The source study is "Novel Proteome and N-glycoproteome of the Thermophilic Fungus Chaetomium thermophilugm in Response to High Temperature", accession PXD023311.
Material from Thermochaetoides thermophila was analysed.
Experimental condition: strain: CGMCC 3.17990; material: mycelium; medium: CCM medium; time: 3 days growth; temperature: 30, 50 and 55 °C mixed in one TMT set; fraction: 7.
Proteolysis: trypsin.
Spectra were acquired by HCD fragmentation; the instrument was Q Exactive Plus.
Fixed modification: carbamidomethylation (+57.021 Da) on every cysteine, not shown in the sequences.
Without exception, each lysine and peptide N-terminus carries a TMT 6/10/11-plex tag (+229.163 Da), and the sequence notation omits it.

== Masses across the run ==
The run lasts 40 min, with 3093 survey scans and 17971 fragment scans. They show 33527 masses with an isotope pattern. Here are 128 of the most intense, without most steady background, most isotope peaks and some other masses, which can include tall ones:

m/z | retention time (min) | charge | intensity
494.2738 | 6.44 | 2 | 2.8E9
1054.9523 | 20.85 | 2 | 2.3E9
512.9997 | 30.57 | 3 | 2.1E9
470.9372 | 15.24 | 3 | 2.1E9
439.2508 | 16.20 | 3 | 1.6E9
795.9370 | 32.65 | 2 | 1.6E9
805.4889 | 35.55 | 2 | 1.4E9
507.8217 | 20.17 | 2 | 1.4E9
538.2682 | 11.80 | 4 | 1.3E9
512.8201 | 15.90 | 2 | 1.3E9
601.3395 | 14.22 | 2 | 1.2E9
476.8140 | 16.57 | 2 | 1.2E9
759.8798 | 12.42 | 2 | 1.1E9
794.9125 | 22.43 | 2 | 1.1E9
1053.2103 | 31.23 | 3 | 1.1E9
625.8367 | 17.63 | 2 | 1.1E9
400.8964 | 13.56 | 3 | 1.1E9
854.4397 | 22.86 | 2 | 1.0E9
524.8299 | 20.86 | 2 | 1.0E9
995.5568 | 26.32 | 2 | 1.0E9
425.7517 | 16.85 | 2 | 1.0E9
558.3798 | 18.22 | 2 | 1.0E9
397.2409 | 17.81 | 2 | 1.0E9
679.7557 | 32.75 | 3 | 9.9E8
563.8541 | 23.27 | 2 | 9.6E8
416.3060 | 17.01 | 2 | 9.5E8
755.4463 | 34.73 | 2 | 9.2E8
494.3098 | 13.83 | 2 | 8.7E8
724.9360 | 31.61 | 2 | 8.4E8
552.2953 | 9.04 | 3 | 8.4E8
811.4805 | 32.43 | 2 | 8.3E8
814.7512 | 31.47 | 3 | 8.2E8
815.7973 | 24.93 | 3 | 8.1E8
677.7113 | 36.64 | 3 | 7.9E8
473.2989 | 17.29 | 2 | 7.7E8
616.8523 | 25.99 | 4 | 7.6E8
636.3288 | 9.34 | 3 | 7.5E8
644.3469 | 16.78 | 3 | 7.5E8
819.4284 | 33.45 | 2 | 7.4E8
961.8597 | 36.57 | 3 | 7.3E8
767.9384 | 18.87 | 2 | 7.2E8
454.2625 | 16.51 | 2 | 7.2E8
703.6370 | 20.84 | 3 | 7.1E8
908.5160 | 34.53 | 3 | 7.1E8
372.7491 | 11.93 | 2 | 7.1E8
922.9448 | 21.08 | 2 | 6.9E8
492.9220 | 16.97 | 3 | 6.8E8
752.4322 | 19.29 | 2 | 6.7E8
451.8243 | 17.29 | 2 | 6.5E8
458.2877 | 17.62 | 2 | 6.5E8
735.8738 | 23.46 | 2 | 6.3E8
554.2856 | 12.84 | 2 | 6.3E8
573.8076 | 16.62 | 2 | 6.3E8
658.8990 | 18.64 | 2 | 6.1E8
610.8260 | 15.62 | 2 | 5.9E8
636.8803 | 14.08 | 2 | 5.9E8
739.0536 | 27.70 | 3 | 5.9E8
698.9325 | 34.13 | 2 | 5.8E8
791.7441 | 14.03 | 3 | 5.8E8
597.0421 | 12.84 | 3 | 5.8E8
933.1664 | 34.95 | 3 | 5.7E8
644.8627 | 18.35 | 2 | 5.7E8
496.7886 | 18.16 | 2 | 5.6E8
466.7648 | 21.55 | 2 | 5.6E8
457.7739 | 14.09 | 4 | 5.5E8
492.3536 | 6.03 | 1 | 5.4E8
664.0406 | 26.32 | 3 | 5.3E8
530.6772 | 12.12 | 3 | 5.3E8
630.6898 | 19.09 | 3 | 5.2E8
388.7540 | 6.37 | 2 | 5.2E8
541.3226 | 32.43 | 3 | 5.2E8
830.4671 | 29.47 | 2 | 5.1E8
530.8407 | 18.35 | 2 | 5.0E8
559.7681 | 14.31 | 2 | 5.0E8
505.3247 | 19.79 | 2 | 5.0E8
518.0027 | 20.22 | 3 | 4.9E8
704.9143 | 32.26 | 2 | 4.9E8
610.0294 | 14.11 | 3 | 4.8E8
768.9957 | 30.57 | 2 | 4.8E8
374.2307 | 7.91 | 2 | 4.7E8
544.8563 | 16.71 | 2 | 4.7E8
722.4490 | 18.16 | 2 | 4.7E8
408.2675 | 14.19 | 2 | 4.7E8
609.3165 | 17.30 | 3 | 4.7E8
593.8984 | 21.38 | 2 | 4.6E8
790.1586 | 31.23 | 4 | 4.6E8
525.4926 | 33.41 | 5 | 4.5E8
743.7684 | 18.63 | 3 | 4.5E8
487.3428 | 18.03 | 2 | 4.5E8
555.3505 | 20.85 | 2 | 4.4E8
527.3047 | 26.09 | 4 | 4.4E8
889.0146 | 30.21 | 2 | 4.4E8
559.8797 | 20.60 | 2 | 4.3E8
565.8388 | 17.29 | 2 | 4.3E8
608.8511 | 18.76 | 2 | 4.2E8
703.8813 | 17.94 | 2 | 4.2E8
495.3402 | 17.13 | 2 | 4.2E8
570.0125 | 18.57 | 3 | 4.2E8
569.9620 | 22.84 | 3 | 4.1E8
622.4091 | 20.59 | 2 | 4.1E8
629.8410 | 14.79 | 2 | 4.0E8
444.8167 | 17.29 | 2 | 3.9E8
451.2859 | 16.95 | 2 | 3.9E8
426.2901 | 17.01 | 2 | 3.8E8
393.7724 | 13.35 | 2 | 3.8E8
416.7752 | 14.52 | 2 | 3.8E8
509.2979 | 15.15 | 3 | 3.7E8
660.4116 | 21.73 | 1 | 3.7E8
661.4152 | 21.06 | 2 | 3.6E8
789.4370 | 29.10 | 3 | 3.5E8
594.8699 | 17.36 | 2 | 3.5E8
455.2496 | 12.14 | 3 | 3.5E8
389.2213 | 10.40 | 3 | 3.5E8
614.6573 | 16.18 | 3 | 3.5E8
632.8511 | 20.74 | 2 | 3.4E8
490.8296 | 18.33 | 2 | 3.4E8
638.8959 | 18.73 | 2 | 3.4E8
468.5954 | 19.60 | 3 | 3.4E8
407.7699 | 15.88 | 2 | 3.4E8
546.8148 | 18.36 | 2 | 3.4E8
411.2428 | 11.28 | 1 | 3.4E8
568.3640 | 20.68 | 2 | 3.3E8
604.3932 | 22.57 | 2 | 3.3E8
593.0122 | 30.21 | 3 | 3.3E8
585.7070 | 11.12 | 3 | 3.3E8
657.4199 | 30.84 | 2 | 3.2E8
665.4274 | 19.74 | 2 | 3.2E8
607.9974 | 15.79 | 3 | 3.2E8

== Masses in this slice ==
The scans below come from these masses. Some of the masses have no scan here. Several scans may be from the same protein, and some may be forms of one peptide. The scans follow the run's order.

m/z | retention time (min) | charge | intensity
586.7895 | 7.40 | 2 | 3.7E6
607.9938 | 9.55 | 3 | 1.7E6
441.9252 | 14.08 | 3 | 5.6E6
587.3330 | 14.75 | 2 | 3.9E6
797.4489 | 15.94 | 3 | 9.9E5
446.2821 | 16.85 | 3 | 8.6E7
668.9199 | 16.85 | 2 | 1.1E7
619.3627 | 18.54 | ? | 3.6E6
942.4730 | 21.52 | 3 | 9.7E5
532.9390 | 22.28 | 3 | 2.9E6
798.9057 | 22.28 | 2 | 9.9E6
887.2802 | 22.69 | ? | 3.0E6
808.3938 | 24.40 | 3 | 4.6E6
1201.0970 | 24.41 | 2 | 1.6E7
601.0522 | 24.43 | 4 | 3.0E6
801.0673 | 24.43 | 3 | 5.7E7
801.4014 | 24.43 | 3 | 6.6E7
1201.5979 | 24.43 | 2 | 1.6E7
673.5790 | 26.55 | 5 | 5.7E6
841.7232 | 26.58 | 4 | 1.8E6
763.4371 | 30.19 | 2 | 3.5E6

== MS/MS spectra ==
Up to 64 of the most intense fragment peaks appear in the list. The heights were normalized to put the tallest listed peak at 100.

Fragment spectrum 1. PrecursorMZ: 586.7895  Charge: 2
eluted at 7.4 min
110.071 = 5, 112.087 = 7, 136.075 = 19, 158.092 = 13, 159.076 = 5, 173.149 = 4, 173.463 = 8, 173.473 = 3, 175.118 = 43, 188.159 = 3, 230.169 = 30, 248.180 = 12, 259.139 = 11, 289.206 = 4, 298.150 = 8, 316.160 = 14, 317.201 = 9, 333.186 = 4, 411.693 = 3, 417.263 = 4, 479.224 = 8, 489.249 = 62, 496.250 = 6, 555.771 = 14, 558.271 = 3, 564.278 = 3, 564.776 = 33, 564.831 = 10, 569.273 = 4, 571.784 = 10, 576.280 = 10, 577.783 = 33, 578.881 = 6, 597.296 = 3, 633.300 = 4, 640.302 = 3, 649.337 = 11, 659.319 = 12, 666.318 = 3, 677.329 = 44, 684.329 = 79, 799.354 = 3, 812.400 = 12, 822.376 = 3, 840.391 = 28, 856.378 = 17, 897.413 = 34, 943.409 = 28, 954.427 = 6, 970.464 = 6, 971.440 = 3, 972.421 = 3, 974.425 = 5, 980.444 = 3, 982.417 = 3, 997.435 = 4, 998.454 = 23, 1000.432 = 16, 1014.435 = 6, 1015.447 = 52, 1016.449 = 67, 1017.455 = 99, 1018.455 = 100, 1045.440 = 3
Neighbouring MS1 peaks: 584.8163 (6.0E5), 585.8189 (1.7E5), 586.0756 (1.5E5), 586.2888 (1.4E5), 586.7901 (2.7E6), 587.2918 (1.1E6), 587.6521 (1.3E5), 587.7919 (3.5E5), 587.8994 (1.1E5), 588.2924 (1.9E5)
Best match: SGDSTYGTR, confident, 99%
Fragment ions: 175.118 (y1), 333.186 (y3), 496.250 (y4), 597.296 (y5), 684.329 (y6), 799.354 (y7), 856.378 (y8), 317.201 (b1), 489.249 (b3), 576.280 (b4), 677.329 (b5), 840.391 (b6), 897.413 (b7), 998.454 (b8), 158.092 (y1-NH3), 259.139 (y2-NH3), 316.160 (y3-NH3), 479.224 (y4-NH3), 666.318 (y6-H2O), 558.271 (b4-H2O), 659.319 (b5-H2O), 822.376 (b6-H2O), 980.444 (b8-H2O), 289.206 (a1), 649.337 (a5), 812.400 (a6), 970.464 (a8), 577.783 (precursor-H2O^2), 159.076 (internal-GT), 112.087 (imm(R-NH3)), 136.075 (imm(Y)), 230.169 (intact tag)

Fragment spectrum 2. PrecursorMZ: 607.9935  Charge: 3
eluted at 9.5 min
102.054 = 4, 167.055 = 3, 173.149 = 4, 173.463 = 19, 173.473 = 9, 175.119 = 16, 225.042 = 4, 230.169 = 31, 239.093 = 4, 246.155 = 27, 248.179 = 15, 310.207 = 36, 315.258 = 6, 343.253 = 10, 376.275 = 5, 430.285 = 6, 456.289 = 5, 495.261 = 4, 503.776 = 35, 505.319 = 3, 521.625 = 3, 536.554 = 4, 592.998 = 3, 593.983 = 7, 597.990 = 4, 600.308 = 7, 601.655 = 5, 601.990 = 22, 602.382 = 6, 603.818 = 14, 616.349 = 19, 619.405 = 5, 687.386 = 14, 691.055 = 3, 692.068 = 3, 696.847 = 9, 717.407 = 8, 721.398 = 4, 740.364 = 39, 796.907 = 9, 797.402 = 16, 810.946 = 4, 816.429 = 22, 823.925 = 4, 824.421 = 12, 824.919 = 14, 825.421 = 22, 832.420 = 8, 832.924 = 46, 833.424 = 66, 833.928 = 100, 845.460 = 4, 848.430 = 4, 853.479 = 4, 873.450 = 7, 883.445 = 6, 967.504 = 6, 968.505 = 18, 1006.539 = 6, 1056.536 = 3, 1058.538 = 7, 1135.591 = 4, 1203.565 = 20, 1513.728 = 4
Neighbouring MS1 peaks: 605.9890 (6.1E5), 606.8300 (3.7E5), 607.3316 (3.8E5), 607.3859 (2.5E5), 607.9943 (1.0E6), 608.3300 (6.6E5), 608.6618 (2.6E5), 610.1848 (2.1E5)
Best match: LSGEAEGSQDSKR, confident, 99%
Fragment ions: 175.119 (y1), 619.405 (y3), 310.207 (y3^2), 1006.539 (y7), 503.776 (y7^2), 1135.591 (y8), 603.818 (y9^2), 696.847 (y11^2), 740.364 (y12^2), 343.253 (b1), 430.285 (b2), 616.349 (b4), 687.386 (b5), 816.429 (b6), 873.450 (b7), 1203.565 (b10), 602.382 (y3-NH3), 717.407 (y4-NH3), 845.460 (y5-NH3), 495.261 (y7-NH3^2), 315.258 (a1), 601.990 (precursor-H2O^3), 102.054 (imm(E)), 230.169 (intact tag)

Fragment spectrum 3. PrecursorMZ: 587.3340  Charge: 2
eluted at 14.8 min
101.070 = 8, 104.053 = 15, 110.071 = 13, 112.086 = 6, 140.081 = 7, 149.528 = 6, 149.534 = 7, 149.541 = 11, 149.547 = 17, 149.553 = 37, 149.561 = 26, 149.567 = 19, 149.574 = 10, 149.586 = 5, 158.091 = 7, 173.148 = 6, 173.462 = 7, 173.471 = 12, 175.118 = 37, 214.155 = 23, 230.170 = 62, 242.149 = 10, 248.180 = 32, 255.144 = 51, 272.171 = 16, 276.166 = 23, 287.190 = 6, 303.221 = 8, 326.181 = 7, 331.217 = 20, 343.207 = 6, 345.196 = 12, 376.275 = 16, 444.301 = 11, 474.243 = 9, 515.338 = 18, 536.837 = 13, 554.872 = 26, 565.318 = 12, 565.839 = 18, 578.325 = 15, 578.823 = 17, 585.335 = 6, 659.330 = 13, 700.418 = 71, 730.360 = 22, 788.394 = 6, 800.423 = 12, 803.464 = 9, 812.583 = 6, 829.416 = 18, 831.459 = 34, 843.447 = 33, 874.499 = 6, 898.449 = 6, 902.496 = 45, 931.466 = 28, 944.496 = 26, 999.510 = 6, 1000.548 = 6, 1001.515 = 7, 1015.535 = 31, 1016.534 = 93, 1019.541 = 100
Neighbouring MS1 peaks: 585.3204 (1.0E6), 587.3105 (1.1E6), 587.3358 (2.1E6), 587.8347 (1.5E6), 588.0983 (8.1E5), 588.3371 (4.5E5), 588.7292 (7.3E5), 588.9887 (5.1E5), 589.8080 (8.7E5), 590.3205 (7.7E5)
Best match: TLAANMAPR, confident, 99%
Fragment ions: 175.118 (y1), 272.171 (y2), 343.207 (y3), 474.243 (y4), 659.330 (y6), 730.360 (y7), 843.447 (y8), 331.217 (b1), 444.301 (b2), 515.338 (b3), 700.418 (b5), 831.459 (b6), 902.496 (b7), 158.091 (y1-NH3), 255.144 (y2-NH3), 326.181 (y3-NH3), 303.221 (a1), 803.464 (a6), 874.499 (a7), 578.325 (precursor-H2O^2), 578.823 (precursor-NH3^2), 104.053 (imm(M)), 112.086 (imm(R-NH3)), 230.170 (intact tag)

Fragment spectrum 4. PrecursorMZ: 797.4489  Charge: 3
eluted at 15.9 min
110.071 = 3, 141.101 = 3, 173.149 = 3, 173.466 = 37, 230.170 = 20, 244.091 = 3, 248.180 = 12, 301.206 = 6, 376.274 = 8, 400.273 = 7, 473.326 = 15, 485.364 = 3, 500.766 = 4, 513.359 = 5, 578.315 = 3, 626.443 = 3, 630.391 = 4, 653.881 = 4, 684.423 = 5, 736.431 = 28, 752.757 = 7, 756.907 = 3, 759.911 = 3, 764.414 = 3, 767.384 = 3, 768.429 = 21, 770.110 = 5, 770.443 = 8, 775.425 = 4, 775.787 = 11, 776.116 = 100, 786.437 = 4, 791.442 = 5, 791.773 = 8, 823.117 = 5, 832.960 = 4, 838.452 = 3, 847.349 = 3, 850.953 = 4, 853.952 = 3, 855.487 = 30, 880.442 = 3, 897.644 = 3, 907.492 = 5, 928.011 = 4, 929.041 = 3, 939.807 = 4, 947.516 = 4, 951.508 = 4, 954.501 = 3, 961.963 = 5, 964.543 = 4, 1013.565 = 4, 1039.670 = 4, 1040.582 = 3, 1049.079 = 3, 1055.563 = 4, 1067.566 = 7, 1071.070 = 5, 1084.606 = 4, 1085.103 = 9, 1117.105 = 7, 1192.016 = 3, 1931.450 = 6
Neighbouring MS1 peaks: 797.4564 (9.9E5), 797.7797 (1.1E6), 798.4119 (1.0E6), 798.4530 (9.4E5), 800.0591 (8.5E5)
Best match: no confident match

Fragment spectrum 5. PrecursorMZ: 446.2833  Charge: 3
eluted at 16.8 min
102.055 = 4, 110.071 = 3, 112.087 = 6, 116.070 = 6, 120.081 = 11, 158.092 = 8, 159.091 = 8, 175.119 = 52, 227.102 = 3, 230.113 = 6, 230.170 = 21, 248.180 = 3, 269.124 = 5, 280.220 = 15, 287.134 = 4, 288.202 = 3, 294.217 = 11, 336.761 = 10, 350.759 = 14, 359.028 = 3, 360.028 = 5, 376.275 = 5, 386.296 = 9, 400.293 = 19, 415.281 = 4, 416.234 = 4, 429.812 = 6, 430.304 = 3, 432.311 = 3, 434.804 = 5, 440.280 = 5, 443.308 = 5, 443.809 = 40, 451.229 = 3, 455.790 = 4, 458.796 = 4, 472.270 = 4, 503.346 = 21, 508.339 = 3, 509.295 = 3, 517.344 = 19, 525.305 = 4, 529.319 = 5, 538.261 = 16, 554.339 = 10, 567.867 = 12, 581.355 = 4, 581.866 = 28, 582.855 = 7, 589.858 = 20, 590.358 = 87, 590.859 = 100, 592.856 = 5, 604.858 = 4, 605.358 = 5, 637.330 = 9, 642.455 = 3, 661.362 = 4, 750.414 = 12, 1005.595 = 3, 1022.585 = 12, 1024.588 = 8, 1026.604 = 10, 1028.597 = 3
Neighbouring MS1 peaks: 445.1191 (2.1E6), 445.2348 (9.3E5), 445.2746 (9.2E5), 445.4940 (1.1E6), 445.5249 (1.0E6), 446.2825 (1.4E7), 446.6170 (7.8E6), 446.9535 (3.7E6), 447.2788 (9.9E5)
Best match: KLVSFER, confident, 99%
Fragment ions: 175.119 (y1), 451.229 (y3), 538.261 (y4), 637.330 (y5), 750.414 (y6), 294.217 (b1^2), 350.759 (b2^2), 400.293 (b3^2), 443.809 (b4^2), 517.344 (b5^2), 581.866 (b6^2), 158.092 (y1-NH3), 287.134 (y2-NH3), 434.804 (b4-H2O^2), 508.339 (b5-H2O^2), 440.280 (precursor-H2O^3), 102.055 (imm(E)), 112.087 (imm(R-NH3)), 120.081 (imm(F)), 230.170 (intact tag)

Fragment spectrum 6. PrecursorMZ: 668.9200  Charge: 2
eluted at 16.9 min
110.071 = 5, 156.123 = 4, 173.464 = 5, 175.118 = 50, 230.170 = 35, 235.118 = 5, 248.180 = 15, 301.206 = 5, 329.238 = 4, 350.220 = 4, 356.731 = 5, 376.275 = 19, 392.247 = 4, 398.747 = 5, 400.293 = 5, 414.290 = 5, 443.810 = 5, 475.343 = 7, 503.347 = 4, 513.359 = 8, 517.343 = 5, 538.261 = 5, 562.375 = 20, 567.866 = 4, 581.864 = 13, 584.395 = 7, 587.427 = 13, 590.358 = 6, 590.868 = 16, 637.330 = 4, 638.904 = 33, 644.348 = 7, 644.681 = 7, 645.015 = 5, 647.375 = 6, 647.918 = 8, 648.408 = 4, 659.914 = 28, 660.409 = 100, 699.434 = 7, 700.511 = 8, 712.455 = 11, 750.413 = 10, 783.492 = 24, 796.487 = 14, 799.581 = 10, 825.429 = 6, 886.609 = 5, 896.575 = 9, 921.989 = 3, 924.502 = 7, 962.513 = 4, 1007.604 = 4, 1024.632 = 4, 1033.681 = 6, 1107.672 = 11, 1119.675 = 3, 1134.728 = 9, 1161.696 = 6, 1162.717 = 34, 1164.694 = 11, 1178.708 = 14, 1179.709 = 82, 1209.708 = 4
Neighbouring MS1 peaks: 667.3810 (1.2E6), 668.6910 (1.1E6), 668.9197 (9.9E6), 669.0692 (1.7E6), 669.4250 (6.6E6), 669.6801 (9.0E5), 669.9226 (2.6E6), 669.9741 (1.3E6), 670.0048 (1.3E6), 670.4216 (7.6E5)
Same neutral mass as scan 5, at another charge and at about the same time. The peaks in common include scan 5's b4^2, b5^2, b6^2, y1, y4, y5 and y6.
Best match: KLVSFER, confident, 99%
Fragment ions: 175.118 (y1), 538.261 (y4), 637.330 (y5), 750.413 (y6), 587.427 (b1), 700.511 (b2), 799.581 (b3), 886.609 (b4), 443.810 (b4^2), 1033.681 (b5), 517.343 (b5^2), 1162.717 (b6), 581.864 (b6^2), 1134.728 (a6), 659.914 (precursor-H2O^2), 660.409 (precursor-NH3^2), 230.170 (intact tag)

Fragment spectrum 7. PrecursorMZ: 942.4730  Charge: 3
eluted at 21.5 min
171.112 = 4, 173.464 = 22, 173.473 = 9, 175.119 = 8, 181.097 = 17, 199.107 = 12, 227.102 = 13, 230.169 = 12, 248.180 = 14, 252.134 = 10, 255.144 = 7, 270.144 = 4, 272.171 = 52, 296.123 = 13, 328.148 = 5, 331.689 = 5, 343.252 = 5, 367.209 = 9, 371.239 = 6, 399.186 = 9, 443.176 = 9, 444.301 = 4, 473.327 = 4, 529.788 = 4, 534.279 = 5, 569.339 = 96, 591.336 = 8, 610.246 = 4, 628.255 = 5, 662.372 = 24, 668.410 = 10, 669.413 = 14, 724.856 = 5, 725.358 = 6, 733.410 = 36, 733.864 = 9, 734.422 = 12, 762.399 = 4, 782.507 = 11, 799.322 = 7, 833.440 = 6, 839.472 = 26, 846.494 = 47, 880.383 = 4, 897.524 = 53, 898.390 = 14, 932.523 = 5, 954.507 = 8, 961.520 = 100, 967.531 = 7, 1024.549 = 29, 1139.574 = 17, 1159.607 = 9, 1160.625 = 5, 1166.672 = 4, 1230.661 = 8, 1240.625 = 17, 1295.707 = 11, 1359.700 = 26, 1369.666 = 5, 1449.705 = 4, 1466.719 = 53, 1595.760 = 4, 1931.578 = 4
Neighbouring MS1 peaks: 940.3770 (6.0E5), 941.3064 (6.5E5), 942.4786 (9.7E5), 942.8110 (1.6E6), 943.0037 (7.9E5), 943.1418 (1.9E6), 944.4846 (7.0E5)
Best match: ITM[+15.9949]AAIDPTAEPETDGQGNVPTVPR, confident, 99%
Fragment ions: 175.119 (y1), 272.171 (y2), 371.239 (y3), 569.339 (y5), 668.410 (y6), 839.472 (y8), 967.531 (y9), 1024.549 (y10), 1139.574 (y11), 1240.625 (y12), 1369.666 (y13), 1466.719 (y14), 733.864 (y14^2), 1595.760 (y15), 343.252 (b1), 444.301 (b2), 591.336 (b3), 662.372 (b4), 733.410 (b5), 846.494 (b6), 961.520 (b7), 1230.661 (b10), 1359.700 (b11), 255.144 (y2-NH3), 1449.705 (y14-NH3), 724.856 (y14-H2O^2), 669.413 (b5-CH4SO), 897.524 (b7-CH4SO), 1295.707 (b11-CH4SO), 171.112 (internal-PT-CO), 181.097 (internal-PT-H2O), 199.107 (internal-PT), 227.102 (internal-EP), 252.134 (internal-PTA-H2O), 270.144 (internal-PTA), 328.148 (internal-PET), 399.186 (internal-PTAE), 443.176 (internal-PETD), 628.255 (internal-PETDGQ), 230.169 (intact tag), 725.358 (y14-H2O^2 13C)

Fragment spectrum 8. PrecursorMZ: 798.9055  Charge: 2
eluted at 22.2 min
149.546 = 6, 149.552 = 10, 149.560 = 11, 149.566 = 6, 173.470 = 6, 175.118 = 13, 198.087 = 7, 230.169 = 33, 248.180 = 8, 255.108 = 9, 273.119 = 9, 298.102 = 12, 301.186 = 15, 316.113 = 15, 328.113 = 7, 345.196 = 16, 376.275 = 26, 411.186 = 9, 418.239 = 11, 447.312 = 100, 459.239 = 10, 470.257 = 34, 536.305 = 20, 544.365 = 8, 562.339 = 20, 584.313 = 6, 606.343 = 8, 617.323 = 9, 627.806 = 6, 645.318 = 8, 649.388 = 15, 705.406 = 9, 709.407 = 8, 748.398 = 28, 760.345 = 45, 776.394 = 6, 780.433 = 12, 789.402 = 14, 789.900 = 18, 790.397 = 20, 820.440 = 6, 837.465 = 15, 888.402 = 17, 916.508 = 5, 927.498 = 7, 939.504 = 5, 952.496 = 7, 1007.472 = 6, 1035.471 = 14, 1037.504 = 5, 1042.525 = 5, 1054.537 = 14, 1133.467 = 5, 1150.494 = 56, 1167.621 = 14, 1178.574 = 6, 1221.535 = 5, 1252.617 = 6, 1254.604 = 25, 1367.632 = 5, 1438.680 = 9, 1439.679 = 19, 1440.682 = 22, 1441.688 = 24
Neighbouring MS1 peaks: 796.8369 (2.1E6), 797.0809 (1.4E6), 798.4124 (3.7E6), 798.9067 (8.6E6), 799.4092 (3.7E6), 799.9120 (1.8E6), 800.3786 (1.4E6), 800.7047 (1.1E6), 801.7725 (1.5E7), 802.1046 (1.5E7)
Best match: DNWDQFN[+0.9840]AK, confident, 99%
Fragment ions: 376.275 (y1), 447.312 (y2), 562.339 (y3), 709.407 (y4), 837.465 (y5), 952.496 (y6), 1252.617 (y8), 345.196 (b1), 459.239 (b2), 645.318 (b3), 760.345 (b4), 888.402 (b5), 1035.471 (b6), 1150.494 (b7), 1221.535 (b8), 820.440 (y5-NH3), 1133.467 (b7-NH3), 617.323 (a3), 1007.472 (a6), 789.900 (precursor-H2O^2), 790.397 (precursor-NH3^2), 230.169 (intact tag)

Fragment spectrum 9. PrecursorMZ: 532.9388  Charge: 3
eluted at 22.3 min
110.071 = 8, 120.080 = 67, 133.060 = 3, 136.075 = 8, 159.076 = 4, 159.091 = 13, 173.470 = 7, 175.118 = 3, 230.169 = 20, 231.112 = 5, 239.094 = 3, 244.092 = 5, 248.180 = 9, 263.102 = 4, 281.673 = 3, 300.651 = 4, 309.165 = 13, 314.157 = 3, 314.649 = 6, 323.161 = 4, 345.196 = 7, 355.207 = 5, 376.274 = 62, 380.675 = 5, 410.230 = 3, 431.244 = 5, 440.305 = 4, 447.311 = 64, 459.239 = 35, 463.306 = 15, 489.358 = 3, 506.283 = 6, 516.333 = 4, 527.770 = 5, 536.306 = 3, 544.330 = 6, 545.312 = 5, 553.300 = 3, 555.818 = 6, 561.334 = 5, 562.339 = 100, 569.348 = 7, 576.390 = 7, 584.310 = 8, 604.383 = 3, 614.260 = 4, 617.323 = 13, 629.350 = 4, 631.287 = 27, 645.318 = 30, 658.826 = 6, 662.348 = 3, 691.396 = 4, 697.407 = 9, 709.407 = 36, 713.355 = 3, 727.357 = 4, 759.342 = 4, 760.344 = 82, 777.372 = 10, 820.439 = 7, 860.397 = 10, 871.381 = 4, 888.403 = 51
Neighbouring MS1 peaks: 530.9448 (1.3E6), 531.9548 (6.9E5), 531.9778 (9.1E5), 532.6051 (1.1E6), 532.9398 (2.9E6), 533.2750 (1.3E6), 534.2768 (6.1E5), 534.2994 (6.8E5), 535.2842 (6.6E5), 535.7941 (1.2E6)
The same neutral mass as scan 8, at another charge and at about the same time. Recurring here: that scan's b2, b3, b4, b5, y1, y2, y3 and y4.
Best match: DNWDQFN[+0.9840]AK, confident, 99%
Fragment ions: 376.274 (y1), 447.311 (y2), 562.339 (y3), 281.673 (y3^2), 709.407 (y4), 355.207 (y4^2), 345.196 (b1), 459.239 (b2), 645.318 (b3), 760.344 (b4), 888.403 (b5), 544.330 (y3-H2O), 545.312 (y3-NH3), 691.396 (y4-H2O), 820.439 (y5-NH3), 871.381 (b5-NH3), 431.244 (a2), 617.323 (a3), 244.092 (internal-DQ), 263.102 (internal-FN[+0.9840]), 120.080 (imm(F)), 159.091 (imm(W)), 230.169 (intact tag)

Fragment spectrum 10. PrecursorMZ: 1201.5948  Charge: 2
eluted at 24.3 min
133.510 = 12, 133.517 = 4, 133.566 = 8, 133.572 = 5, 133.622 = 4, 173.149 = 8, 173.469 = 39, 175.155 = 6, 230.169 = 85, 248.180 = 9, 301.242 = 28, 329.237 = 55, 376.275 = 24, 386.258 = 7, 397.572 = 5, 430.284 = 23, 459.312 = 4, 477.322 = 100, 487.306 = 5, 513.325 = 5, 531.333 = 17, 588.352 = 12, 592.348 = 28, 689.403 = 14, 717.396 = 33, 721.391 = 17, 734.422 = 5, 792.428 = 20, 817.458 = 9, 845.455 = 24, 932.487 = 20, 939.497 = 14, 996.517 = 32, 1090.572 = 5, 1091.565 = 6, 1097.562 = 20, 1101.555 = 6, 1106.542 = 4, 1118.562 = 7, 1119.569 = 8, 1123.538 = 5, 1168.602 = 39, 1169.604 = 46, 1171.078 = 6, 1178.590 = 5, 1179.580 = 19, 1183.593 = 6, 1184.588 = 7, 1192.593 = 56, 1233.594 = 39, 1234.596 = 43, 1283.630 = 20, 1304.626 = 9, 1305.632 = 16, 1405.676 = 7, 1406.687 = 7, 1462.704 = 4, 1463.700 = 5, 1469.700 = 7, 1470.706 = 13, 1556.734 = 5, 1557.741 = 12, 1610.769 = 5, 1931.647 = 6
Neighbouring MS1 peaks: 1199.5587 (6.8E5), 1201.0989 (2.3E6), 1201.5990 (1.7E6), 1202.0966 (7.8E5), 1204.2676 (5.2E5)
Best match: VTTGEQSWDATGFAEDTK with an M+1 precursor, confident, 99%
Fragment ions: 376.275 (y1), 477.322 (y2), 592.348 (y3), 721.391 (y4), 792.428 (y5), 939.497 (y6), 996.517 (y7), 1097.562 (y8), 1168.602 (y9), 1283.630 (y10), 1469.700 (y11), 1556.734 (y12), 329.237 (b1), 430.284 (b2), 531.333 (b3), 588.352 (b4), 717.396 (b5), 845.455 (b6), 932.487 (b7), 1118.562 (b8), 1233.594 (b9), 1304.626 (b10), 1405.676 (b11), 1462.704 (b12), 459.312 (y2-H2O), 513.325 (b3-H2O), 301.242 (a1), 689.403 (a5), 817.458 (a6), 1090.572 (a8), 1192.593 (precursor-NH3^2), 230.169 (intact tag), 1119.569 (b8 13C), 1169.604 (y9 13C), 1234.596 (b9 13C), 1305.632 (b10 13C), 1406.687 (b11 13C), 1463.700 (b12 13C), 1470.706 (y11 13C), 1557.741 (y12 13C)

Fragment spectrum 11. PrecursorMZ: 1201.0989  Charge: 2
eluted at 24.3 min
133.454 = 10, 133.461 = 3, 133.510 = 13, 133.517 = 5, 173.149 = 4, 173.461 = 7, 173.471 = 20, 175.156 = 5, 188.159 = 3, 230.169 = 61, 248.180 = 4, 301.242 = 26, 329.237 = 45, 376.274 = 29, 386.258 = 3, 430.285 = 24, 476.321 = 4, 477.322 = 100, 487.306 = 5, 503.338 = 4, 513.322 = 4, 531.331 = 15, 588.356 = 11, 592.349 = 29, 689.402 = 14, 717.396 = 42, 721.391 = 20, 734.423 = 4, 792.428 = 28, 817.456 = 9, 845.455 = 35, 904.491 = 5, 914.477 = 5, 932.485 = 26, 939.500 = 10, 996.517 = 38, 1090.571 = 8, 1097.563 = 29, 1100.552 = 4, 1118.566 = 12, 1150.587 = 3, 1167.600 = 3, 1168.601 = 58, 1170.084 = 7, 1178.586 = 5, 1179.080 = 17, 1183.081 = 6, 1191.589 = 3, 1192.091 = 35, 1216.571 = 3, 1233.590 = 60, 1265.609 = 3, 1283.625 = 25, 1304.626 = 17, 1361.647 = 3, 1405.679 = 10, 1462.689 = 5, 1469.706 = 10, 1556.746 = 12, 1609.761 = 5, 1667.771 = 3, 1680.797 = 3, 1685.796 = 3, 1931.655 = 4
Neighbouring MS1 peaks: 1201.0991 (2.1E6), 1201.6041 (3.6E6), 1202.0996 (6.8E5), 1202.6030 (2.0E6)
Best match: VTTGEQSWDATGFAEDTK, confident, 99%
Fragment ions: 376.274 (y1), 477.322 (y2), 592.349 (y3), 721.391 (y4), 792.428 (y5), 939.500 (y6), 996.517 (y7), 1097.563 (y8), 1168.601 (y9), 1283.625 (y10), 1469.706 (y11), 1556.746 (y12), 329.237 (b1), 430.285 (b2), 531.331 (b3), 588.356 (b4), 717.396 (b5), 845.455 (b6), 932.485 (b7), 1118.566 (b8), 1233.590 (b9), 1304.626 (b10), 1405.679 (b11), 1462.689 (b12), 1609.761 (b13), 1680.797 (b14), 1150.587 (y9-H2O), 1265.609 (y10-H2O), 1667.771 (y13-NH3), 513.322 (b3-H2O), 914.477 (b7-H2O), 1100.552 (b8-H2O), 1216.571 (b9-NH3), 301.242 (a1), 503.338 (a3), 689.402 (a5), 817.456 (a6), 904.491 (a7), 1090.571 (a8), 1192.091 (precursor-H2O^2), 230.169 (intact tag)

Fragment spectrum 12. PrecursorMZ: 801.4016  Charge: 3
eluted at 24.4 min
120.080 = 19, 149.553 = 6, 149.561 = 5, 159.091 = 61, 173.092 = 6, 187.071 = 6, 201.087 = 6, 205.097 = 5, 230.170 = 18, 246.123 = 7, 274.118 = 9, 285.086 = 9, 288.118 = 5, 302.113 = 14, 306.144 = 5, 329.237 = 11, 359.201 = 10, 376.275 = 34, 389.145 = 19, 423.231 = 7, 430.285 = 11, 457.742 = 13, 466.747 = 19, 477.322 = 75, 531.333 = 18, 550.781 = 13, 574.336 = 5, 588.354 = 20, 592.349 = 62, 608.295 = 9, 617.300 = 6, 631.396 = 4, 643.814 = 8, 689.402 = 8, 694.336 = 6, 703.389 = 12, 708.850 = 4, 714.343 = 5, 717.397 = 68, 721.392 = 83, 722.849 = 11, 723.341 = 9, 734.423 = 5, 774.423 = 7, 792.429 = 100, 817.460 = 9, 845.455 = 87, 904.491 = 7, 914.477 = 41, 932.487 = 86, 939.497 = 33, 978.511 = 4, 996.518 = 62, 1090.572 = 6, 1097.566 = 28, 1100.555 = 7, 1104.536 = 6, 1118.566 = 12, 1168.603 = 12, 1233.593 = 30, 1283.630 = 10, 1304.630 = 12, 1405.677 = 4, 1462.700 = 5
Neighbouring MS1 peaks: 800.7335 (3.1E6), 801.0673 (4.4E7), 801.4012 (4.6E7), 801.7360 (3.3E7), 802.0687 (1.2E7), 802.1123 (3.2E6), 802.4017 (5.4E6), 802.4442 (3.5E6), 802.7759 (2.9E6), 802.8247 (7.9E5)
Best match: VTTGEQSWDATGFAEDTK with an M+1 precursor, confident, 99%
Fragment ions: 376.275 (y1), 477.322 (y2), 592.349 (y3), 721.392 (y4), 792.429 (y5), 939.497 (y6), 996.518 (y7), 1097.566 (y8), 1168.603 (y9), 1283.630 (y10), 329.237 (b1), 430.285 (b2), 531.333 (b3), 588.354 (b4), 717.397 (b5), 845.455 (b6), 932.487 (b7), 1118.566 (b8), 1233.593 (b9), 1304.630 (b10), 1405.677 (b11), 1462.700 (b12), 574.336 (y3-H2O), 774.423 (y5-H2O), 978.511 (y7-H2O), 914.477 (b7-H2O), 1100.555 (b8-H2O), 689.402 (a5), 817.460 (a6), 904.491 (a7), 1090.572 (a8), 173.092 (internal-AT), 187.071 (internal-GE), 201.087 (internal-AE), 205.097 (internal-GF), 246.123 (internal-SW-CO), 274.118 (internal-SW), 288.118 (internal-TGE), 302.113 (internal-WD), 306.144 (internal-TGF), 389.145 (internal-SWD), 120.080 (imm(F)), 159.091 (imm(W)), 230.170 (intact tag)

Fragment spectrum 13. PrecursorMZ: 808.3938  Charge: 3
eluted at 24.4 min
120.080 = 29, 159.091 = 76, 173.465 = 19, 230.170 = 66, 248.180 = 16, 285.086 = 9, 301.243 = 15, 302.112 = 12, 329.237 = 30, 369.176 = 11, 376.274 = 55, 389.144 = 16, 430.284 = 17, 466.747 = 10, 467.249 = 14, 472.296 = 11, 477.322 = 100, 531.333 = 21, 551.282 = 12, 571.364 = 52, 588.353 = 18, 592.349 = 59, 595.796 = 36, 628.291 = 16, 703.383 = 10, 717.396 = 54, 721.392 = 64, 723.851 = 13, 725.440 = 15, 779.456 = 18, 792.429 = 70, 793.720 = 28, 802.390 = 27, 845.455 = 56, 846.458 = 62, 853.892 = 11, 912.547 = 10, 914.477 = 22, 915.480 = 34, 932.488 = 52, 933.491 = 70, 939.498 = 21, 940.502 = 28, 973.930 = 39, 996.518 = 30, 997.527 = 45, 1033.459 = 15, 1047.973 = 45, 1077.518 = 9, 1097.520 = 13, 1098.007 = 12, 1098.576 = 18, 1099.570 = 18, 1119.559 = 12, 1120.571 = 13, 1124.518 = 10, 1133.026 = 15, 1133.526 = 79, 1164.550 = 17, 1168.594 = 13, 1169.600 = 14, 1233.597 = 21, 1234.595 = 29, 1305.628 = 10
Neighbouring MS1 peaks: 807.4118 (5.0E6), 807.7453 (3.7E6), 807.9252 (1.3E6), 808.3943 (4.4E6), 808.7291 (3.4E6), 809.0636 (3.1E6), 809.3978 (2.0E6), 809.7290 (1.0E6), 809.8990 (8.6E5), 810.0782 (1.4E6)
Best match: not identified

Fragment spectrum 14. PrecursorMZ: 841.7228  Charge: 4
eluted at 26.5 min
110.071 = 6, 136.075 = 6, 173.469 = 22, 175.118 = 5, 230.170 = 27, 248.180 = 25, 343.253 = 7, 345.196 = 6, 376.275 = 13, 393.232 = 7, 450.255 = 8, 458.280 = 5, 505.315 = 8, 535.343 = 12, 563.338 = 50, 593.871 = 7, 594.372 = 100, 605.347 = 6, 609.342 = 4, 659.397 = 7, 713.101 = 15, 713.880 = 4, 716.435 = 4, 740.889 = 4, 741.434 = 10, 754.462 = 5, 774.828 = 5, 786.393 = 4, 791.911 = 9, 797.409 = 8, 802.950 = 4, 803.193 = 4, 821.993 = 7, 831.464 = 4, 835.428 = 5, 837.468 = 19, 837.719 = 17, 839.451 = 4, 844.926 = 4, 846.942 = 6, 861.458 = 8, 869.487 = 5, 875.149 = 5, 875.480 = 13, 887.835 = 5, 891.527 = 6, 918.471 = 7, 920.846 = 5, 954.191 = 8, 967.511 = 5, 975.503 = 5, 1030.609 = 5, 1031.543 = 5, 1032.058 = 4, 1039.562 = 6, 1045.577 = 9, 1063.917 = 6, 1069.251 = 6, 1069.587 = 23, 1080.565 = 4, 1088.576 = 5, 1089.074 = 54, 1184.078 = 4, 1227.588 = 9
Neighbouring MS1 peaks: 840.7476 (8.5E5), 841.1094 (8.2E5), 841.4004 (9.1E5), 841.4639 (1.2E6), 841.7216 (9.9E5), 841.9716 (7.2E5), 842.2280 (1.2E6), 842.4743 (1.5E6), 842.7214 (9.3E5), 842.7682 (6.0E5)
Best match: DLFYACLDKHNIIDPIKDEK, confident, 99%
Fragment ions: 376.275 (y1), 505.315 (y2), 594.372 (y6^2), 821.993 (y10^2), 713.101 (y12^3), 345.196 (b1), 458.280 (b2), 605.347 (b3), 839.451 (b5), 1227.588 (b8), 861.458 (b10^2), 918.471 (b11^2), 1089.074 (b14^2), 1080.565 (b14-NH3^2), 837.468 (precursor-NH3^4), 110.071 (imm(H)), 136.075 (imm(Y)), 230.170 (intact tag), 837.719 (precursor-NH3^4 13C)

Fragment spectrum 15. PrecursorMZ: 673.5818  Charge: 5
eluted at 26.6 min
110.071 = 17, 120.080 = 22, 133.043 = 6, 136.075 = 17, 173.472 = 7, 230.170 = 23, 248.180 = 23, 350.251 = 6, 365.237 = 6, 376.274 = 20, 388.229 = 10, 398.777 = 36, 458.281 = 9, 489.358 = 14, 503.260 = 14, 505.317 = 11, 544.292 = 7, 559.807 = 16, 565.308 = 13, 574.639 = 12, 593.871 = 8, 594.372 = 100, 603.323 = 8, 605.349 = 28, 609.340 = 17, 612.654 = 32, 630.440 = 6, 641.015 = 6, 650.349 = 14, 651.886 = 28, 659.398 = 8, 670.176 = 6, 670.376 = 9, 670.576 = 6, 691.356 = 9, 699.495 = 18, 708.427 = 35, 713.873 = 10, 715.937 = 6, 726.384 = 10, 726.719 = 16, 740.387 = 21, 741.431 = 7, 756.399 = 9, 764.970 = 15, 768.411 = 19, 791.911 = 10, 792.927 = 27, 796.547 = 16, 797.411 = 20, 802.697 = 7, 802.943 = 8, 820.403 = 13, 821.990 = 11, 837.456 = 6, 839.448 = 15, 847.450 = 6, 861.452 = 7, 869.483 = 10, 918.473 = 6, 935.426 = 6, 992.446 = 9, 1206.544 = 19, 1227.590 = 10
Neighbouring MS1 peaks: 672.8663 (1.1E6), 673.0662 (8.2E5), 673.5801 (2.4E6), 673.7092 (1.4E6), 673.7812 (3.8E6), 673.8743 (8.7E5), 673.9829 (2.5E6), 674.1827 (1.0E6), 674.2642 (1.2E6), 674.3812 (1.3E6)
The same neutral mass as scan 14, in a different charge state and at about the same time. Recurring here: scan 14's b5, b8, b10^2, b11^2, y1, y2, y6^2 and y10^2.
Best match: DLFYACLDKHNIIDPIKDEK, confident, 99%
Fragment ions: 376.274 (y1), 505.317 (y2), 594.372 (y6^2), 651.886 (y7^2), 708.427 (y8^2), 764.970 (y9^2), 821.990 (y10^2), 458.281 (b2), 605.349 (b3), 768.411 (b4), 839.448 (b5), 1227.590 (b8), 792.927 (b9^2), 861.452 (b10^2), 574.639 (b10^3), 918.473 (b11^2), 612.654 (b11^3), 650.349 (b12^3), 726.384 (b14^3), 603.323 (y3-NH3), 670.176 (precursor-NH3^5), 110.071 (imm(H)), 120.080 (imm(F)), 133.043 (imm(C(cam))), 136.075 (imm(Y)), 230.170 (intact tag), 670.376 (precursor-NH3^5 13C), 670.576 (precursor-NH3^5 13C2), 726.719 (b14^3 13C)

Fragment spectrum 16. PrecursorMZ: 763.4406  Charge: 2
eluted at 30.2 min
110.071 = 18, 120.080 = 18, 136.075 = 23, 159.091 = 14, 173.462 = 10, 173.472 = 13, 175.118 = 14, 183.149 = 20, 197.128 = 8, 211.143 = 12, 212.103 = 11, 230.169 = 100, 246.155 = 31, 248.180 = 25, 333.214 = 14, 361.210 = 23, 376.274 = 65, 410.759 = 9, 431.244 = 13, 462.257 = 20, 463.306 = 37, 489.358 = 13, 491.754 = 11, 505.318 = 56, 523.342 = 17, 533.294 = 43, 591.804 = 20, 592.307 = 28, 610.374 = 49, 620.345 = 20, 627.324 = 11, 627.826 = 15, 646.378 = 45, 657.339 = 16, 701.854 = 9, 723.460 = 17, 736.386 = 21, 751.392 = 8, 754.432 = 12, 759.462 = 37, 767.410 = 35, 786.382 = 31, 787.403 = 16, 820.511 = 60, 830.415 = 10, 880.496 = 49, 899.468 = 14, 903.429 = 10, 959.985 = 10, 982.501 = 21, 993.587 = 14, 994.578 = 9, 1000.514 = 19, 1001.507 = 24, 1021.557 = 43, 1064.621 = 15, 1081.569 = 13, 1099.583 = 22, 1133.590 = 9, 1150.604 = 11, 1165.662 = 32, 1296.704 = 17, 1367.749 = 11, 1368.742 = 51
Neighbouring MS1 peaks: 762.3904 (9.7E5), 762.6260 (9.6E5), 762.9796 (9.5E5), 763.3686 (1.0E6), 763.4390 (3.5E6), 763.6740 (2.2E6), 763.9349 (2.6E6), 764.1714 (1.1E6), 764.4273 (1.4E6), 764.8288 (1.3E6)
Best match: MTAILFDEK, confident, 99%
Fragment ions: 376.274 (y1), 505.318 (y2), 620.345 (y3), 767.410 (y4), 880.496 (y5), 993.587 (y6), 1064.621 (y7), 1165.662 (y8), 361.210 (b1), 462.257 (b2), 533.294 (b3), 646.378 (b4), 759.462 (b5), 1021.557 (b7), 1150.604 (b8), 333.214 (a1), 754.432 (precursor-H2O^2), 120.080 (imm(F)), 230.169 (intact tag)

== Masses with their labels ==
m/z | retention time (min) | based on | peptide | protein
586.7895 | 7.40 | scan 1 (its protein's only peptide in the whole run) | SGDSTYGTR | Glyoxal oxidase-like protein (G0SBL0) (rests on one peptide)
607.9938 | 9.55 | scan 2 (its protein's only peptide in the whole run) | LSGEAEGSQDSKR | RNA helicase (G0RY84) (rests on one peptide)
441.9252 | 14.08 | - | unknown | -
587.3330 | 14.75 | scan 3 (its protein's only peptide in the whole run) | TLAANMAPR | Conserved oligomeric Golgi complex subunit 5 (G0SBE0) (rests on one peptide)
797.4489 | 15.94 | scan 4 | unknown | -
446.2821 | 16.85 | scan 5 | KLVSFER | Aminopeptidase (G0S3C8)
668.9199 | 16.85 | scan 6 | KLVSFER | Aminopeptidase (G0S3C8)
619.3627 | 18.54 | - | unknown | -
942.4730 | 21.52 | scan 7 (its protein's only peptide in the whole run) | ITM[+15.9949]AAIDPTAEPETDGQGNVPTVPR | FPR4 (rests on one peptide)
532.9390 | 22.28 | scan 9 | DNWDQFN[+0.9840]AK | Aminopeptidase (G0S3C8)
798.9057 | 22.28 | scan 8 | DNWDQFN[+0.9840]AK | Aminopeptidase (G0S3C8)
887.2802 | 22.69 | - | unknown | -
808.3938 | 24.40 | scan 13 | unknown | -
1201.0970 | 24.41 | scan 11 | VTTGEQSWDATGFAEDTK | Aminopeptidase (G0S3C8)
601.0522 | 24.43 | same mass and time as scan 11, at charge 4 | VTTGEQSWDATGFAEDTK | Aminopeptidase (G0S3C8)
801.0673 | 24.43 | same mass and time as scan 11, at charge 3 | VTTGEQSWDATGFAEDTK | Aminopeptidase (G0S3C8)
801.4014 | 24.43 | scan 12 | VTTGEQSWDATGFAEDTK with an M+1 precursor | Aminopeptidase (G0S3C8)
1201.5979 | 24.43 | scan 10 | VTTGEQSWDATGFAEDTK with an M+1 precursor | Aminopeptidase (G0S3C8)
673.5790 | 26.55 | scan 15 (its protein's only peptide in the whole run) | DLFYACLDKHNIIDPIKDEK | Oxidoreductase-like protein (G0S2C0) (rests on one peptide)
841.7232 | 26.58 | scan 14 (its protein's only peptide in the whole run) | DLFYACLDKHNIIDPIKDEK | Oxidoreductase-like protein (G0S2C0) (rests on one peptide)
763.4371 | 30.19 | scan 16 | MTAILFDEK | Aminopeptidase (G0S3C8)

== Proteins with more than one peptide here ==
- Scans 5, 6, 8, 9, 10, 11, 12 and 16: 4 peptides of Aminopeptidase (CTHT_0020550, G0S3C8, Chaetomium thermophilum). These scans cover residues 61-78, 192-198, 294-302 and 801-809 of its 884 residues.